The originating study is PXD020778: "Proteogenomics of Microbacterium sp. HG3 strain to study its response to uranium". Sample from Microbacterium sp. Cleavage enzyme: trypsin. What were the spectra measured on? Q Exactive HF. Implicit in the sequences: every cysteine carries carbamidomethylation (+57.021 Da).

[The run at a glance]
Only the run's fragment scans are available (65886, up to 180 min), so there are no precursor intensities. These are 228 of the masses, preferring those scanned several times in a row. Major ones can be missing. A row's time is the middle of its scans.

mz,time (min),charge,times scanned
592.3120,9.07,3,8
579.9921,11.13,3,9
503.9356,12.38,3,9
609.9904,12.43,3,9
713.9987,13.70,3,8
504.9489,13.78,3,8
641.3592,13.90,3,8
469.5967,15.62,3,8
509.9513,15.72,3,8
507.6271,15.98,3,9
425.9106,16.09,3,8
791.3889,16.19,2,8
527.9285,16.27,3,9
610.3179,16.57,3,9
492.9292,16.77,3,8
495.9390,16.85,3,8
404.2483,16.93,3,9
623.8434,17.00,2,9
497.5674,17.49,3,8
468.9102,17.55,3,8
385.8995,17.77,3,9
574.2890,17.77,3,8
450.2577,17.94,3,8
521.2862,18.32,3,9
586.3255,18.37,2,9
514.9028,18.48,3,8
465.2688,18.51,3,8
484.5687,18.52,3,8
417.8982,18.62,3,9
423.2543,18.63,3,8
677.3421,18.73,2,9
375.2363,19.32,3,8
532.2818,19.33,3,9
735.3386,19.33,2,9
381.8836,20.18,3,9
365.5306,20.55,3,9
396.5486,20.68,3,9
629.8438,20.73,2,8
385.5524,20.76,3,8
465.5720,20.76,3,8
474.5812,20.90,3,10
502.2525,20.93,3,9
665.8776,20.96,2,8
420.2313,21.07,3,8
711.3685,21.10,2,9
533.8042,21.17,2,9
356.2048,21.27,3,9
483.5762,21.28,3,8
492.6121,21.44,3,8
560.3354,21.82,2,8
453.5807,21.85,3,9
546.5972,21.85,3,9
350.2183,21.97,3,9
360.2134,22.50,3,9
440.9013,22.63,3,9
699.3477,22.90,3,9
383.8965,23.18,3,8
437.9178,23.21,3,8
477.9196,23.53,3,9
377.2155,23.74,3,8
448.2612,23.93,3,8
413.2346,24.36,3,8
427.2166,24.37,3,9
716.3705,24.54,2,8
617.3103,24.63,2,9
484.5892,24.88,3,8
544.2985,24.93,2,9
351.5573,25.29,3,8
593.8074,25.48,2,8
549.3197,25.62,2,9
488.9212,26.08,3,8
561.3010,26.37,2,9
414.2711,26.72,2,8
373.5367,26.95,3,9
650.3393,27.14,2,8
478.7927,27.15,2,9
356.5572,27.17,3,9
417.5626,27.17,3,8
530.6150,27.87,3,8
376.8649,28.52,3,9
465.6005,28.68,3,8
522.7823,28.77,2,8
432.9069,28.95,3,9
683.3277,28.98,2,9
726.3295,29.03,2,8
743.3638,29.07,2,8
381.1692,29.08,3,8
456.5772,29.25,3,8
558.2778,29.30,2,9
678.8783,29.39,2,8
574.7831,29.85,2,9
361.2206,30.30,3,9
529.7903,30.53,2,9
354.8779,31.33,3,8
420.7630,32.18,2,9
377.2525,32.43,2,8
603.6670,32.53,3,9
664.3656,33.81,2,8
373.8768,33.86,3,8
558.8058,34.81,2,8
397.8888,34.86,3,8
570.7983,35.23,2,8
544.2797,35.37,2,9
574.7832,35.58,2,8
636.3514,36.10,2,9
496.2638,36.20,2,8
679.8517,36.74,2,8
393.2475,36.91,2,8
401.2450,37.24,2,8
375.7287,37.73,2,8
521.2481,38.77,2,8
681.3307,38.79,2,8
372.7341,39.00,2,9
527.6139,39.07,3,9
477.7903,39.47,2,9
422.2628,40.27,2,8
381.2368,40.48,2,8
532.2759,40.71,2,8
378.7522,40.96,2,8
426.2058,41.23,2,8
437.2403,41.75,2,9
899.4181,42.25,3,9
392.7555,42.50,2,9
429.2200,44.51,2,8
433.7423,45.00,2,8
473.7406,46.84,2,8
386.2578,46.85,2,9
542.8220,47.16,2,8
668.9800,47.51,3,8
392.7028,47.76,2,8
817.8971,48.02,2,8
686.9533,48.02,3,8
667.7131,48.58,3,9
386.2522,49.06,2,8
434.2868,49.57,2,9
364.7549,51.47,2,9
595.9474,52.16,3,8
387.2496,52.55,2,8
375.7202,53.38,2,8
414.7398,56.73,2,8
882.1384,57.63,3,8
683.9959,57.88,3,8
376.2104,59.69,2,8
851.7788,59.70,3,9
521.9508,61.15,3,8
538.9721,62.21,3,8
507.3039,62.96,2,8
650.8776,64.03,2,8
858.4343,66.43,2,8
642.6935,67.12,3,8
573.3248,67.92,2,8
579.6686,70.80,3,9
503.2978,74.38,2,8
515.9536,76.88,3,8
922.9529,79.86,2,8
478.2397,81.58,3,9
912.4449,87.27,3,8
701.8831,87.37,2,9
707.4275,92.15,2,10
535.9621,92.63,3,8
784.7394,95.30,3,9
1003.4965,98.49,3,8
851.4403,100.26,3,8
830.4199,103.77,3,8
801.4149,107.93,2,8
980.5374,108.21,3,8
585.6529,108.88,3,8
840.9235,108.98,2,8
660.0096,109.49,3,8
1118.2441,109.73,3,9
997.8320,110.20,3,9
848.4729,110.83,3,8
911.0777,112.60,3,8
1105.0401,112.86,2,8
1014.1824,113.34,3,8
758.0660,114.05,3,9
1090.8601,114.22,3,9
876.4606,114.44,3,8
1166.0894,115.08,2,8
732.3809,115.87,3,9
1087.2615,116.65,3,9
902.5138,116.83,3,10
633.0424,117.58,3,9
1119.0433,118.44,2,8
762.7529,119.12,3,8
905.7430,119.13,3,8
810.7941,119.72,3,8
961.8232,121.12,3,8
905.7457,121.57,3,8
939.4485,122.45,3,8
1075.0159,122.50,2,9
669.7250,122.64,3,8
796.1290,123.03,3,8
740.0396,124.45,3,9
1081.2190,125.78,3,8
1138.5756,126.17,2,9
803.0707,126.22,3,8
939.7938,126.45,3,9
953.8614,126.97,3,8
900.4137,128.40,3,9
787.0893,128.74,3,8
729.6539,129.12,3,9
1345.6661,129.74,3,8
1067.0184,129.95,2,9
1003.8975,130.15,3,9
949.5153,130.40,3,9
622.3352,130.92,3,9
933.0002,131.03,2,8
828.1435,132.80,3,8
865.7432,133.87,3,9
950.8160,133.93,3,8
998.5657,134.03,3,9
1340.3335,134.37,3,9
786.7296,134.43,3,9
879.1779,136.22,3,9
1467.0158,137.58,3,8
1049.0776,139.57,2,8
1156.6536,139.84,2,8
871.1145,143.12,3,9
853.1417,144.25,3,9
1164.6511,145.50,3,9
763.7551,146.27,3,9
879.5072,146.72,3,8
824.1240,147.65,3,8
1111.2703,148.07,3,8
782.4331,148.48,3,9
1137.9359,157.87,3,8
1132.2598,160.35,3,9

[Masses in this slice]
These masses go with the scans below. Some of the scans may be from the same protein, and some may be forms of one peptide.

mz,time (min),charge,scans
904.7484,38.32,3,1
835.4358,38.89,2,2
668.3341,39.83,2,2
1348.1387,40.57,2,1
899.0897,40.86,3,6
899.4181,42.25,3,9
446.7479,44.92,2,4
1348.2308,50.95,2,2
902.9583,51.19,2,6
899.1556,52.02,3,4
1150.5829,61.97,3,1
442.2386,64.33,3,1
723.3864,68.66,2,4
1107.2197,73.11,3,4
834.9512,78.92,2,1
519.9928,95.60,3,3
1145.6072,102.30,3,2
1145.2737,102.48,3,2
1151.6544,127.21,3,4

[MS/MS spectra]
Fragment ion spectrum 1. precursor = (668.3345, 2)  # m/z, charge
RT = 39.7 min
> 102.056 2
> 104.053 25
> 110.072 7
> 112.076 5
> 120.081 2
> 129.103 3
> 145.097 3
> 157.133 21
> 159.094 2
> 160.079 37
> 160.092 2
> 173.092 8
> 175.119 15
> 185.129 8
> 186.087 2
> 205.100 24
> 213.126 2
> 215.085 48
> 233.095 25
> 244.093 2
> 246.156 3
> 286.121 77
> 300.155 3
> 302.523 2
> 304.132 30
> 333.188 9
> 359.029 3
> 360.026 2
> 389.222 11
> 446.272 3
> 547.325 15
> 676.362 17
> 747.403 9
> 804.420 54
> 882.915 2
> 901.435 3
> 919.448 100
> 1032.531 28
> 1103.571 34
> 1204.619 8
Top candidate: MTAIDGAETISAR 0.99
Peak identities:
102.056,imm(E)
104.053,imm(M)
145.097,TA-CO internal
157.133,AI-CO internal
173.092,TA internal
175.119,y1
185.129,AI internal
205.100,a2
215.085,b2-H2O
233.095,b2
244.093,DGA internal
246.156,y2
286.121,b3-H2O
300.155,AID internal
304.132,b3
333.188,y3
446.272,y4
547.325,y5
676.362,y6
747.403,y7
804.420,y8
901.435,y9-H2O
919.448,y9
1032.531,y10
1103.571,y11
1204.619,y12

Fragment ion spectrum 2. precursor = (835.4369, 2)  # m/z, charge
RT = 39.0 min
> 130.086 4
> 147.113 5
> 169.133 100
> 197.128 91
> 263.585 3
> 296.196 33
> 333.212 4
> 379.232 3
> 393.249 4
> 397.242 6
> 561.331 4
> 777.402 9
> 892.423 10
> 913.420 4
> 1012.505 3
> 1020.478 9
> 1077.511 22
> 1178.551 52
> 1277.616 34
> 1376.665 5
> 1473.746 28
Top candidate: PVPVVTGQDSEVESVK 0.99
Peak identities:
130.086,y1-NH3
147.113,y1
169.133,a2
197.128,b2
296.196,VPV internal
333.212,y3
393.249,b4
397.242,PVVT internal
561.331,y5
777.402,y7
892.423,y8
1020.478,y9
1077.511,y10
1178.551,y11
1277.616,y12
1376.665,y13
1473.746,y14

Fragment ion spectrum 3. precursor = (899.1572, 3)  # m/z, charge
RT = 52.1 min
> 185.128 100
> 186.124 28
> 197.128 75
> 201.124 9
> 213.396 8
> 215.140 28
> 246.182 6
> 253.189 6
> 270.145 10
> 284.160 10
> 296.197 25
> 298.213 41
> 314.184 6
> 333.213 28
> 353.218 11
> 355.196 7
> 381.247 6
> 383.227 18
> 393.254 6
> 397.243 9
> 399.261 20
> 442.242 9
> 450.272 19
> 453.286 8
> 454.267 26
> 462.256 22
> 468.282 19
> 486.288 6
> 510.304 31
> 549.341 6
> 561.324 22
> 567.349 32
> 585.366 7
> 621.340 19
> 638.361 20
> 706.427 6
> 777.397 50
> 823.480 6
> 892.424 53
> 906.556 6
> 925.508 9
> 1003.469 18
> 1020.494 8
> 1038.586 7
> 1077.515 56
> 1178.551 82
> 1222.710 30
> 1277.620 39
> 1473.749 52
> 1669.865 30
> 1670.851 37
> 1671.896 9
Compared with scan 2, the neutral mass is about 1025.59 Da heavier. Shared peaks include scan 2's y5, y7, y8, y9, y10, y11, y12 and y14. Moved by the same mass: that scan's b2 to 1222.710 (b13 here).
Top candidate: AIITSVQGAGKPVPVVTGQDSEVESVK 0.99
Peak identities:
185.128,b2
186.124,GK internal
197.128,PV internal
201.124,VT internal
215.140,IT internal
246.182,y2
296.197,VPV internal
298.213,b3
314.184,GAGK internal
333.213,y3
381.247,b4-H2O
397.243,PVVT internal
399.261,b4
454.267,PVVTG internal
462.256,y4
468.282,b5-H2O
486.288,b5
561.324,y5
567.349,b6-H2O
585.366,b6
777.397,y7
892.424,y8
1003.469,y9-NH3
1020.494,y9
1077.515,y10
1178.551,y11
1222.710,b13
1277.620,y12
1473.749,y14
1669.865,y16

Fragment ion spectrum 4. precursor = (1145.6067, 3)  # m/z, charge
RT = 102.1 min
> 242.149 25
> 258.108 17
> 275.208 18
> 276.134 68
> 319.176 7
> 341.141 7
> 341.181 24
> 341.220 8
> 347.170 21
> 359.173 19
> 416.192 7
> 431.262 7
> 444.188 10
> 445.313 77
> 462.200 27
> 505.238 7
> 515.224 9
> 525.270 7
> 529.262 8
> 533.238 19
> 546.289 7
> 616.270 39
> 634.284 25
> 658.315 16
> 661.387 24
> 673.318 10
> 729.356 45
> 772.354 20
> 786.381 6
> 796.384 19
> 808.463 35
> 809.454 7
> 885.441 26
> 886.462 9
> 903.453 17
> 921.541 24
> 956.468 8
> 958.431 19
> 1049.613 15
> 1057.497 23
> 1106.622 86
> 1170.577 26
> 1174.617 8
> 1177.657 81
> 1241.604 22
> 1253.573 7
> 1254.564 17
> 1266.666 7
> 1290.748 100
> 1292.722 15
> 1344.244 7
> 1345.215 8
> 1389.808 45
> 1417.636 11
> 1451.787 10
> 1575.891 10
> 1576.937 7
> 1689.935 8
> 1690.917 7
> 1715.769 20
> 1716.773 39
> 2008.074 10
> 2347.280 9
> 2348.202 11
Top candidate: GFAADATIGVALPDKTSEN[Deamidated]WVLAGQLFTDGLKK 0.75; alternatively GFAADATIGVALPDKTSENWVLAGQLFTDGLKK picked at isotope +1 0.05
A deamidated peptide is hard to tell from a heavier isotope of the unmodified one.
Peak identities under the best match:
242.149,QL internal
258.108,AAD internal
275.208,y2
276.134,b3
319.176,a4
341.181,PDK internal
341.220,IGVA internal
347.170,b4
444.188,b5-H2O
445.313,y4
462.200,b5
505.238,a6
515.224,b6-H2O
529.262,PDKTS internal
533.238,b6
616.270,b7-H2O
634.284,b7
661.387,y6
729.356,b8-H2O
786.381,b9-H2O
808.463,y7
885.441,b10-H2O
903.453,b10
921.541,y8
1049.613,y9
1106.622,y10
1174.617,y21++
1177.657,y11
1266.666,y23++
1290.748,y12
1389.808,y13
1451.787,y27++
1575.891,y14
1690.917,y15
2348.202,y21

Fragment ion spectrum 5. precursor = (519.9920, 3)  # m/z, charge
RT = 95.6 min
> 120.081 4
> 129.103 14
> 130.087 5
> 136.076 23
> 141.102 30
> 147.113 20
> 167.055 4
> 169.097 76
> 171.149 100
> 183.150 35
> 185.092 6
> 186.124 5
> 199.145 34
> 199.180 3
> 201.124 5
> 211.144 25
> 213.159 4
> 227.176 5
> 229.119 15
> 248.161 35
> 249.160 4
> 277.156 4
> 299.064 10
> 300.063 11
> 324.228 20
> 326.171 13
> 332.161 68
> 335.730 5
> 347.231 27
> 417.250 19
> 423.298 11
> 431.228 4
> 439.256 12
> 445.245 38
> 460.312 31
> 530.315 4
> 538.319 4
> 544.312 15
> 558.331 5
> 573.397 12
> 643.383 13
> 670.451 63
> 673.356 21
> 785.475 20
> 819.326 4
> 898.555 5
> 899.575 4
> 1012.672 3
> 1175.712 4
Top candidate: IVPAYLLDPIIVTK picked at isotope +3 0.99
Peak identities:
129.103,y1-H2O
130.087,y1-NH3
136.076,imm(Y)
147.113,y1
213.159,b2
248.161,y2
324.228,PII internal
326.171,LDP internal
332.161,PAY internal
335.730,y6++
347.231,y3
423.298,PIIV internal
431.228,VPAY internal
439.256,LLDP internal
445.245,PAYL internal
460.312,y4
544.312,b5
558.331,PAYLL internal
573.397,y5
670.451,y6
673.356,PAYLLD internal
785.475,y7
898.555,y8

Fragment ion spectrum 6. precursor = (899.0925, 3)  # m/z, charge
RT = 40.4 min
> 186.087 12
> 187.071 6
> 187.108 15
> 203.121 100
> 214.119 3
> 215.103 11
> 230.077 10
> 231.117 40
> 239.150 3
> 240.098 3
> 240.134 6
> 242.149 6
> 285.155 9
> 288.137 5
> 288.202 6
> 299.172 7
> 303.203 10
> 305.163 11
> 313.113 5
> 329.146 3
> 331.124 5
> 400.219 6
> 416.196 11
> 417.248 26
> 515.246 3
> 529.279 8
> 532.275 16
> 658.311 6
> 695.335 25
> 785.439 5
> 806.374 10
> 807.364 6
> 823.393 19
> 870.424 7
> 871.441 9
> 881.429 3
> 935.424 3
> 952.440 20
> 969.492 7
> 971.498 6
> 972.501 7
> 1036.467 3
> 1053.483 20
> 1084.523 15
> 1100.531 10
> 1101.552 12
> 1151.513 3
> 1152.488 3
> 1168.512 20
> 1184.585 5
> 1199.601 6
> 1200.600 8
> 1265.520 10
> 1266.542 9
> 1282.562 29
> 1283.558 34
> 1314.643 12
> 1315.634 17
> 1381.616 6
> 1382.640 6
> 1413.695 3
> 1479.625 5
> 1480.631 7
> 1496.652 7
Top candidate: MVGQLQKGEEVDVNDTEQYDNGVK 0.99
Peak identities:
186.087,GQ internal
187.071,GE internal
187.108,VD-CO internal
203.121,a2
214.119,VN internal
215.103,VD internal
230.077,ND internal
231.117,b2
242.149,QL internal
285.155,VGQ internal
288.137,b3
299.172,GQL internal
303.203,y3
313.113,NDT-H2O internal
329.146,DVN internal
331.124,NDT internal
400.219,y4-NH3
416.196,b4
417.248,y4
515.246,y5-NH3
529.279,b5
532.275,y5
695.335,y6
785.439,b7
806.374,y7-NH3
823.393,y7
935.424,y8-NH3
952.440,y8
971.498,b9
972.501,b9 M+1
1036.467,y9-NH3
1053.483,y9
1100.531,b10
1168.512,y10
1199.601,b11
1200.600,b11 M+1
1265.520,y11-NH3
1282.562,y11
1283.558,y11 M+1
1314.643,b12
1381.616,y12
1413.695,b13
1479.625,y13-NH3
1480.631,y13-NH3 M+1
1496.652,y13

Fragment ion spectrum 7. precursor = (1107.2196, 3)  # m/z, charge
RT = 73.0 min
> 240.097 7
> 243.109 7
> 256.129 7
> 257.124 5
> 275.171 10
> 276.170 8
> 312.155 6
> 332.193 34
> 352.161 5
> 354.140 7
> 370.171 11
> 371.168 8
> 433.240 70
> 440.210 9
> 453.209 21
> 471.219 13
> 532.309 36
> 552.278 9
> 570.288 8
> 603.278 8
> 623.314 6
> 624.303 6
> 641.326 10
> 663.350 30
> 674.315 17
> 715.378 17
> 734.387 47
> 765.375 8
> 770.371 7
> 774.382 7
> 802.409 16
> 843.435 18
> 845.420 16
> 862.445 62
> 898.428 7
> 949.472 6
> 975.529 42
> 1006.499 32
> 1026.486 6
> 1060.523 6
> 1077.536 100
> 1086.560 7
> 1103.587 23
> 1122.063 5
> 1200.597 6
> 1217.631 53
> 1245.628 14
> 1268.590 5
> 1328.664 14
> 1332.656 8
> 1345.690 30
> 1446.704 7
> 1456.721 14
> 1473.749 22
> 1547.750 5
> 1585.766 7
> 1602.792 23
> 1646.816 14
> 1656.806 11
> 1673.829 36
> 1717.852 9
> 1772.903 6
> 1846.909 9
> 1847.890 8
Top candidate: AGFKPDVQYAPASNTVAEQQNQIQAMVTGGAK 0.99
Peak identities:
243.109,QN internal
256.129,PAS internal
257.124,QQ internal
275.171,y3
276.170,FK internal
312.155,PDV internal
332.193,y4
370.171,PASN internal
371.168,QQN internal
433.240,y5
471.219,PASNT internal
532.309,y6
570.288,PASNTV internal
603.278,PDVQY internal
623.314,b12++
663.350,y7
674.315,PDVQYA internal
715.378,b7
734.387,y8
765.375,b15-H2O++
774.382,b15++
843.435,b8
845.420,y9-NH3
862.445,y9
975.529,y10
1006.499,b9
1077.536,b10
1086.560,y11-NH3
1103.587,y11
1122.063,y22++
1200.597,y12-NH3
1217.631,y12
1245.628,b12
1328.664,y13-NH3
1332.656,b13
1345.690,y13
1446.704,b14
1456.721,y14-NH3
1473.749,y14
1547.750,b15
1585.766,y15-NH3
1602.792,y15
1646.816,b16
1656.806,y16-NH3
1673.829,y16
1717.852,b17
1772.903,y17
1846.909,b18

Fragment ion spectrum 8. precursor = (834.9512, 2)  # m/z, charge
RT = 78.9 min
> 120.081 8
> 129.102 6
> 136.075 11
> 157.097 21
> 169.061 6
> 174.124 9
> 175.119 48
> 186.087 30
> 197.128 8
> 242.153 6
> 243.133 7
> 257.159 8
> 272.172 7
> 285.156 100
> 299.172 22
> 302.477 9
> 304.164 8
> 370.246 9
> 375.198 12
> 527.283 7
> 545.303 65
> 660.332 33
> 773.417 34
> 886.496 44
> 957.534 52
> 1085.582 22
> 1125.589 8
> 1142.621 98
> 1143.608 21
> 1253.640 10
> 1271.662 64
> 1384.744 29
Top candidate: VGQLQ[Deamidated]GQALLDGLAER 0.99
Peak identities:
129.102,a2
157.097,b2
175.119,y1
186.087,GQ internal
242.153,QL internal
243.133,LQ[Deamidated] internal
257.159,a3
285.156,b3
299.172,GQL internal
304.164,y2
375.198,y3
527.283,b5
545.303,y5
660.332,y6
773.417,y7
886.496,y8
957.534,y9
1085.582,y10
1125.589,y11-NH3
1142.621,y11
1253.640,y12-H2O
1271.662,y12
1384.744,y13

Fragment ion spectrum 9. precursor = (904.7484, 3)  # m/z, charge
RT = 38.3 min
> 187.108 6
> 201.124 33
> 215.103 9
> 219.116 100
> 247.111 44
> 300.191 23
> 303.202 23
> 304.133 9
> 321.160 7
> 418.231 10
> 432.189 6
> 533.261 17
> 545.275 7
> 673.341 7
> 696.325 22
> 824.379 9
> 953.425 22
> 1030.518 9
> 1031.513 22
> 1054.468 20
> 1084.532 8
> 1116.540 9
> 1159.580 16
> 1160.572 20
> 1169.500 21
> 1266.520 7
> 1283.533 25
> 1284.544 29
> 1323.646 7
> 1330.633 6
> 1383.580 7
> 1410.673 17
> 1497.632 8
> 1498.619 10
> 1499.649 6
Top candidate: M[Oxidation]VGQLQKGEEVDVNDTEQYDN[Deamidated]GVK 0.99
Peak identities:
187.108,VD-CO internal
215.103,VD internal
219.116,a2
247.111,b2
303.202,y3
304.133,b3
418.231,y4
432.189,b4
533.261,y5
545.275,b5
673.341,b6
696.325,y6
824.379,y7
953.425,y8
1054.468,y9
1116.540,b10
1169.500,y10
1266.520,y11-NH3
1283.533,y11
1284.544,y11 M+1
1330.633,b12
1497.632,y13

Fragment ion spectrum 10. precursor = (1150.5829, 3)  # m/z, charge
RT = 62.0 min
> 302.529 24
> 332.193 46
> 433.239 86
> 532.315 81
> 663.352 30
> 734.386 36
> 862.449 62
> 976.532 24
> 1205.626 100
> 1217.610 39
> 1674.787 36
Top candidate: KAGFKPDVQYAPASNTVAEQQNQIQAMVTGGAK picked at isotope +2 0.45; alternatively KAGFKPDVQYAPASN[Deamidated]TVAEQQNQIQAMVTGGAK picked at isotope +1 0.15; alternatively KAGFKPDVQYAPASNTVAEQQN[Deamidated]QIQAMVTGGAK picked at isotope +1 0.10; alternatively KAGFKPDVQYAPASNTVAEQQ[Deamidated]NQIQAMVTGGAK picked at isotope +1 0.10
A deamidated peptide is hard to tell from a heavier isotope of the unmodified one.
Peak identities under the best match:
332.193,y4
433.239,y5
532.315,b5
663.352,y7
734.386,y8
862.449,y9
1205.626,b11
1217.610,y12

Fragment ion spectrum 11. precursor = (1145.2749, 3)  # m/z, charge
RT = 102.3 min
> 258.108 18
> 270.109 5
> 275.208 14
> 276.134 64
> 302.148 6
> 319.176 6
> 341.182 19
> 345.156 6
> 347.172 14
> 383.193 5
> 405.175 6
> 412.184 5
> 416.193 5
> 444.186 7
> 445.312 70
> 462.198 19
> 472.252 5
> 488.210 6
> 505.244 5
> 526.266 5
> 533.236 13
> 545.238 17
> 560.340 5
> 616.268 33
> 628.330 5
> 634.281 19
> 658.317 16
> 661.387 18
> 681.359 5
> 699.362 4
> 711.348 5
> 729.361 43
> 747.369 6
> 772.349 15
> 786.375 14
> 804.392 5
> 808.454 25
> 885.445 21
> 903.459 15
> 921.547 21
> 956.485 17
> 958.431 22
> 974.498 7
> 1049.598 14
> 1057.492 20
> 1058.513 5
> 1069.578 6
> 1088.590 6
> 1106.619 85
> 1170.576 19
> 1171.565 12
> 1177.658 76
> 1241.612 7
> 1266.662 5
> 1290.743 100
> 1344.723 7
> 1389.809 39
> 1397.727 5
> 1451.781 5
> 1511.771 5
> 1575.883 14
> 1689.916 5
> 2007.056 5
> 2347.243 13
Top candidate: GFAADATIGVALPDKTSENWVLAGQLFTDGLKK 0.99
Peak identities:
258.108,AAD internal
275.208,y2
276.134,b3
319.176,a4
341.182,PDK internal
347.172,b4
405.175,FAAD internal
444.186,b5-H2O
445.312,y4
462.198,b5
505.244,a6
533.236,b6
560.340,y5
616.268,b7-H2O
634.281,b7
661.387,y6
729.361,b8-H2O
747.369,b8
786.375,b9-H2O
804.392,b9
808.454,y7
885.445,b10-H2O
903.459,b10
921.547,y8
956.485,b11-H2O
974.498,b11
1049.598,y9
1069.578,b12-H2O
1106.619,y10
1177.658,y11
1290.743,y12
1389.809,y13
1511.771,b16-NH3
1575.883,y14
1689.916,y15
2007.056,y18
2347.243,y21

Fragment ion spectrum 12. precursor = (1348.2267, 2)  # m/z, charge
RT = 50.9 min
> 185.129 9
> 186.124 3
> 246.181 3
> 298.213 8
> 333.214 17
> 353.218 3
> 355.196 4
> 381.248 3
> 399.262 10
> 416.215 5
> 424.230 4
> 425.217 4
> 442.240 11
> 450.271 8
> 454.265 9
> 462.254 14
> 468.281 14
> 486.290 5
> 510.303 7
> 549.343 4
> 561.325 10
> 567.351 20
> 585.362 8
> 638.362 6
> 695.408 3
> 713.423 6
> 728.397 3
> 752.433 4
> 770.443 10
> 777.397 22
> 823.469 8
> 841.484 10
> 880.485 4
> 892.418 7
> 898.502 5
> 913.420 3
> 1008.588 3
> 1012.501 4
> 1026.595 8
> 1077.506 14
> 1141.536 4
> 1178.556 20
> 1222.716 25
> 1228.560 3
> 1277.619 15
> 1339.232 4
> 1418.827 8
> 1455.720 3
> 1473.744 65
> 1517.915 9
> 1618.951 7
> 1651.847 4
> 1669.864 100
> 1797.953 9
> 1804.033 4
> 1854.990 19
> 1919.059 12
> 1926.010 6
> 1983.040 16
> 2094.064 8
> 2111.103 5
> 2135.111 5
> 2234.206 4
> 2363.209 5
Same neutral mass as scan 3, in a different charge state. Shared peaks include scan 3's y5, y7, y8, y10, y11, y12, y14 and y16.
Top candidate: AIITSVQGAGKPVPVVTGQDSEVESVK 0.99
Peak identities:
185.129,b2
186.124,GK internal
246.181,y2
298.213,b3
333.214,y3
381.248,b4-H2O
399.262,b4
416.215,TSVQ internal
454.265,PVVTG internal
462.254,y4
468.281,b5-H2O
486.290,b5
561.325,y5
567.351,b6-H2O
585.362,b6
695.408,b7-H2O
713.423,b7
752.433,b8-H2O
770.443,b8
777.397,y7
823.469,b9-H2O
841.484,b9
880.485,b10-H2O
892.418,y8
898.502,b10
1008.588,b11-H2O
1026.595,b11
1077.506,y10
1178.556,y11
1222.716,b13
1277.619,y12
1339.232,precursor-H2O++
1418.827,b15
1455.720,y14-H2O
1473.744,y14
1517.915,b16
1618.951,b17
1651.847,y16-H2O
1669.864,y16
1797.953,y17
1804.033,b19
1854.990,y18
1919.059,b20
1926.010,y19
1983.040,y20
2094.064,y21-NH3
2111.103,y21
2135.111,b22
2234.206,b23

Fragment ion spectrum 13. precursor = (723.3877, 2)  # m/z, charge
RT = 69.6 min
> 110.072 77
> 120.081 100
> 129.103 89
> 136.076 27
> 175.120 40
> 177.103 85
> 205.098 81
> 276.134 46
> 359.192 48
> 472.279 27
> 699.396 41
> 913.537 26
Top candidate: GFAADATIGVALPDK 0.90
Peak identities:
120.081,imm(F)
129.103,y1-H2O
177.103,a2
205.098,b2
276.134,b3
359.192,y3
472.279,y4
699.396,y7
913.537,y9

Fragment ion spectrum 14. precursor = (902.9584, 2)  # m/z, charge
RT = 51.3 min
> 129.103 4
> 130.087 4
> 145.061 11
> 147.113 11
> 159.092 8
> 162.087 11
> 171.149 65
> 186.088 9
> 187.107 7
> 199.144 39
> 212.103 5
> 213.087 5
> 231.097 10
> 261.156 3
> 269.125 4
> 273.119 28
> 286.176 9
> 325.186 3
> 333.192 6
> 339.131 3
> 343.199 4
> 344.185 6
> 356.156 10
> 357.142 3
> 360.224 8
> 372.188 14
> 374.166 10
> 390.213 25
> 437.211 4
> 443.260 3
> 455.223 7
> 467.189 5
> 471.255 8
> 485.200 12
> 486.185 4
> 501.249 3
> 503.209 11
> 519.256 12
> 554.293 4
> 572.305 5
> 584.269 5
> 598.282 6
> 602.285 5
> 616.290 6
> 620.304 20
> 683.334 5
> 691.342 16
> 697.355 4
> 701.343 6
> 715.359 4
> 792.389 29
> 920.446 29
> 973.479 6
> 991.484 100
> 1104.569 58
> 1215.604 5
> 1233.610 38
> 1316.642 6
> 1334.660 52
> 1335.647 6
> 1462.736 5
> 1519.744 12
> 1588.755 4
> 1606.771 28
Top candidate: VVSGQTEIAQTATEGWK 0.99
Peak identities:
129.103,y1-H2O
130.087,y1-NH3
145.061,SG internal
147.113,y1
159.092,imm(W)
171.149,a2
186.088,GQ internal
187.107,VS internal
199.144,b2
213.087,TE-H2O internal
231.097,TE internal
273.119,SGQ internal
286.176,b3
325.186,b4-H2O
333.192,y2
343.199,b4
372.188,VSGQ internal
374.166,SGQT internal
390.213,y3
443.260,a5
471.255,b5
501.249,y4-H2O
519.256,y4
554.293,b6-H2O
572.305,b6
620.304,y5
683.334,b7-H2O
691.342,y6
701.343,b7
792.389,y7
920.446,y8
973.479,y9-H2O
991.484,y9
1104.569,y10
1215.604,y11-H2O
1233.610,y11
1316.642,y12-H2O
1334.660,y12
1519.744,y14
1588.755,y15-H2O
1606.771,y15

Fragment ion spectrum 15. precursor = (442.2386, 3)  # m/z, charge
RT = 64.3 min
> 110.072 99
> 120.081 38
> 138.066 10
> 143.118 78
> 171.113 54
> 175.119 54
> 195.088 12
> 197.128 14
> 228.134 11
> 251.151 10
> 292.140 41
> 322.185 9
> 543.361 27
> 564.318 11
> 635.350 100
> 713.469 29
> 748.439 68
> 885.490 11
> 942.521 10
Top candidate: LGDPGHIAELFR 0.99
Peak identities:
110.072,imm(H)
120.081,imm(F)
143.118,a2
171.113,b2
175.119,y1
195.088,GH internal
251.151,HI internal
292.140,PGH internal
322.185,y2
564.318,y4
635.350,y5
748.439,y6
885.490,y7
942.521,y8

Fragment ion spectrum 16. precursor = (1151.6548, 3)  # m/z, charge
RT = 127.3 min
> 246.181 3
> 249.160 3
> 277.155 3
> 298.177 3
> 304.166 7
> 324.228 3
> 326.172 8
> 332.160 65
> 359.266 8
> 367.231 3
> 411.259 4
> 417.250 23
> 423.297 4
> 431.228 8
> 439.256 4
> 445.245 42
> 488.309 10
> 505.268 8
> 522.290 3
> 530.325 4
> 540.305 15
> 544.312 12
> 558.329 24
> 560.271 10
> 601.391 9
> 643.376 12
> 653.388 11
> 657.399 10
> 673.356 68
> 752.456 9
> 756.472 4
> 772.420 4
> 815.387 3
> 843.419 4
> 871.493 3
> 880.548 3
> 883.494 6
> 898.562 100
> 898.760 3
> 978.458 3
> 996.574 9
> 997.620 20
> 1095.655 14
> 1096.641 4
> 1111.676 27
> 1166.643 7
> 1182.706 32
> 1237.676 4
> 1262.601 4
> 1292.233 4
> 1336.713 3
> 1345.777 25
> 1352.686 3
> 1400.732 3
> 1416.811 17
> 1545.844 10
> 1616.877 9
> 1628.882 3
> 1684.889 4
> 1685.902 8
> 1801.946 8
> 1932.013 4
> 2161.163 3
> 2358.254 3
Top candidate: VVPAYLLDPIIVTKENAAEAYANVPSLLEIVK 0.90
Peak identities:
246.181,y2
249.160,YL-CO internal
277.155,YL internal
298.177,PSL internal
324.228,PII internal
326.172,LDP internal
332.160,PAY internal
359.266,y3
367.231,b4
411.259,PSLL internal
423.297,PIIV internal
431.228,VPAY internal
439.256,LLDP internal
445.245,PAYL internal
488.309,y4
505.268,YLLD internal
540.305,PSLLE internal
558.329,PAYLL internal
601.391,y5
643.376,b6
653.388,PSLLEI internal
673.356,PAYLLD internal
756.472,b7
871.493,b8
880.548,y8-H2O
883.494,b16++
898.562,y8
997.620,y9
1111.676,y10
1182.706,y11
1345.777,y12
1416.811,y13
1545.844,y14
1616.877,y15
1801.946,y17

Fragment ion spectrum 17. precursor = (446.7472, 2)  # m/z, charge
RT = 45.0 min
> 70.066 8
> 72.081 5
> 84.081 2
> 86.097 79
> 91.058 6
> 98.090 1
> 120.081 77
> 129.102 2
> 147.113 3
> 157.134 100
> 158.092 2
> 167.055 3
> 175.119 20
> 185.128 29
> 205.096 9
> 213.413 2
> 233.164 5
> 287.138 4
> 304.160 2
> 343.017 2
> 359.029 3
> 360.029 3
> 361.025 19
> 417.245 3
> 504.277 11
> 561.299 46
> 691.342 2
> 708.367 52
Top candidate: ALFGSIER 0.99
Peak identities:
86.097,imm(L/I)
120.081,imm(F)
157.134,a2
158.092,y1-NH3
175.119,y1
185.128,b2
205.096,FG internal
287.138,y2-NH3
304.160,y2
417.245,y3
504.277,y4
561.299,y5
691.342,y6-NH3
708.367,y6

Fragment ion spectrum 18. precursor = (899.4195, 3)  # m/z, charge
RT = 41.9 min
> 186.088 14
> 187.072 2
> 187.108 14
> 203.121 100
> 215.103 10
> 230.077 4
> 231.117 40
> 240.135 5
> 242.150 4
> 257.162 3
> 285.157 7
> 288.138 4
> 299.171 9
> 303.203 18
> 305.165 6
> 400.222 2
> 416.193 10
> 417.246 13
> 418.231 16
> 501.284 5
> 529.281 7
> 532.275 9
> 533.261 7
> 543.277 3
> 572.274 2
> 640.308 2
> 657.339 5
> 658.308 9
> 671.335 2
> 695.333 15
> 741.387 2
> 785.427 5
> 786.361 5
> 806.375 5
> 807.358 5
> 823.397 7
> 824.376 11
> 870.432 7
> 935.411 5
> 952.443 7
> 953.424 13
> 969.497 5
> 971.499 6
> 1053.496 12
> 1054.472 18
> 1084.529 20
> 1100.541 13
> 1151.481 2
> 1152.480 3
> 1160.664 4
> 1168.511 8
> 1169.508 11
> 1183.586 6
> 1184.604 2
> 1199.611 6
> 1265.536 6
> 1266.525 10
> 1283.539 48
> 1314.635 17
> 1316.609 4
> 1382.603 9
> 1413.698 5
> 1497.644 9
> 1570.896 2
Relative to scan 6, this peptide measures about 0.98 Da heavier. Recurring here: that scan's b10, b11, b12, b13, y3, y4, y5 and y6. Moved by the same mass: scan 6's y7 to 824.376, y8 to 953.424, y9 to 1054.472, y10 to 1169.508, y11 to 1283.539.
Top candidate: MVGQLQKGEEVDVNDTEQ[Deamidated]YDNGVK 0.70; alternatively MVGQLQKGEEVDVNDTEQYDN[Deamidated]GVK 0.20
These differ only in where the modification sits.
Peak identities under the best match:
186.088,GQ internal
187.072,GE internal
187.108,VD-CO internal
203.121,a2
215.103,VD internal
230.077,ND internal
231.117,b2
242.150,QL internal
257.162,QK internal
285.157,VGQ internal
288.138,b3
299.171,GQL internal
303.203,y3
400.222,y4-NH3
416.193,b4
417.246,y4
501.284,a5
529.281,b5
532.275,y5
640.308,b6-NH3
657.339,b6
695.333,y6
785.427,b7
806.375,y7-H2O
807.358,y7-NH3
824.376,y7
935.411,y8-H2O
953.424,y8
971.499,b9
1054.472,y9
1100.541,b10
1151.481,y10-H2O
1152.480,y10-NH3
1169.508,y10
1199.611,b11
1265.536,y11-H2O
1266.525,y11-NH3
1283.539,y11
1314.635,b12
1382.603,y12
1413.698,b13
1497.644,y13

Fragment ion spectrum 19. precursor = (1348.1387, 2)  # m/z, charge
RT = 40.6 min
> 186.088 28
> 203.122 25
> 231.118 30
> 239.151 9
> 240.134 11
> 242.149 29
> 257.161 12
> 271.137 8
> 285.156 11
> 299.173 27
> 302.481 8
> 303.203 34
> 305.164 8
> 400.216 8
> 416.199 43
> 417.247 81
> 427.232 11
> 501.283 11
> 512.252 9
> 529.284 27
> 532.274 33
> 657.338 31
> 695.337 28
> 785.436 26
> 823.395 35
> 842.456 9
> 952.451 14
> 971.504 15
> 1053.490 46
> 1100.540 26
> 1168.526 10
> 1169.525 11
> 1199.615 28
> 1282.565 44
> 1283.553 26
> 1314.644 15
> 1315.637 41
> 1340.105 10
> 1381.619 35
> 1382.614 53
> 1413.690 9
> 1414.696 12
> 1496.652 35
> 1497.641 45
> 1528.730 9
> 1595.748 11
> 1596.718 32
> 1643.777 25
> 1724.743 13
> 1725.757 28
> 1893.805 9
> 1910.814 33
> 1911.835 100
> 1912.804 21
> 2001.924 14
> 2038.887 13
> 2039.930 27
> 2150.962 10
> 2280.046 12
Same neutral mass as scan 6, in a different charge state and at about the same time. Shared peaks include that scan's y6, y7, y8, y9, y10, y11, y12 and y13.
Top candidate: MVGQLQKGEEVDVNDTEQYDNGVK 0.90
Peak identities:
186.088,GQ internal
203.122,a2
231.118,b2
242.149,QL internal
257.161,QK internal
285.156,VGQ internal
299.173,GQL internal
303.203,y3
400.216,y4-NH3
416.199,b4
417.247,y4
427.232,GQLQ internal
501.283,a5
512.252,b5-NH3
529.284,b5
532.274,y5
657.338,b6
695.337,y6
785.436,b7
823.395,y7
842.456,b8
952.451,y8
971.504,b9
1053.490,y9
1100.540,b10
1168.526,y10
1169.525,y10 M+1
1199.615,b11
1282.565,y11
1314.644,b12
1381.619,y12
1382.614,y12 M+1
1413.690,b13
1414.696,b13 M+1
1496.652,y13
1595.748,y14
1724.743,y15
1893.805,y17-NH3
1910.814,y17
2038.887,y18
2280.046,y20

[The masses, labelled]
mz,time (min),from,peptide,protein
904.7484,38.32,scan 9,M[Oxidation]VGQLQKGEEVDVNDTEQYDN[Deamidated]GVK,xylF
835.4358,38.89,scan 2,PVPVVTGQDSEVESVK,xylF
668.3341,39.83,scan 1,MTAIDGAETISAR,-
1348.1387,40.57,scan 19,MVGQLQKGEEVDVNDTEQYDNGVK,xylF
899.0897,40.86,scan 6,MVGQLQKGEEVDVNDTEQYDNGVK,xylF
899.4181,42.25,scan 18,MVGQLQKGEEVDVNDTEQ[Deamidated]YDNGVK (site uncertain),xylF
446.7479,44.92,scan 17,ALFGSIER,-
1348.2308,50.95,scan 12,AIITSVQGAGKPVPVVTGQDSEVESVK,xylF
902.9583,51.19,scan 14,VVSGQTEIAQTATEGWK,a variant or close relative of xylF
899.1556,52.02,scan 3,AIITSVQGAGKPVPVVTGQDSEVESVK,xylF
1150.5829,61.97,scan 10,KAGFKPDVQYAPASNTVAEQQNQIQAMVTGGAK picked at isotope +2 (only a guess),"xylF, if the peptide is right"
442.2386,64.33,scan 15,LGDPGHIAELFR,-
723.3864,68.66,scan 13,GFAADATIGVALPDK,xylF
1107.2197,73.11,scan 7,AGFKPDVQYAPASNTVAEQQNQIQAMVTGGAK,xylF
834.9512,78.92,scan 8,VGQLQ[Deamidated]GQALLDGLAER,xylF
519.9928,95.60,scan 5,IVPAYLLDPIIVTK picked at isotope +3,a variant or close relative of xylF
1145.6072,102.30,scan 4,GFAADATIGVALPDKTSEN[Deamidated]WVLAGQLFTDGLKK (uncertain),"xylF, if the peptide is right"
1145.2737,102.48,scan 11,GFAADATIGVALPDKTSENWVLAGQLFTDGLKK,xylF
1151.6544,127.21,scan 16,VVPAYLLDPIIVTKENAAEAYANVPSLLEIVK,xylF

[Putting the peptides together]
- Scans 2, 3, 5, 6, 7, 8, 9, 11, 12, 13, 14, 16, 18 and 19: 10 peptides of Sugar ABC transporter substrate-binding protein (xylF, A0A4Y4BA09, Microbacterium maritypicum) or of its close relatives. Scans 4 and 10 may belong here too.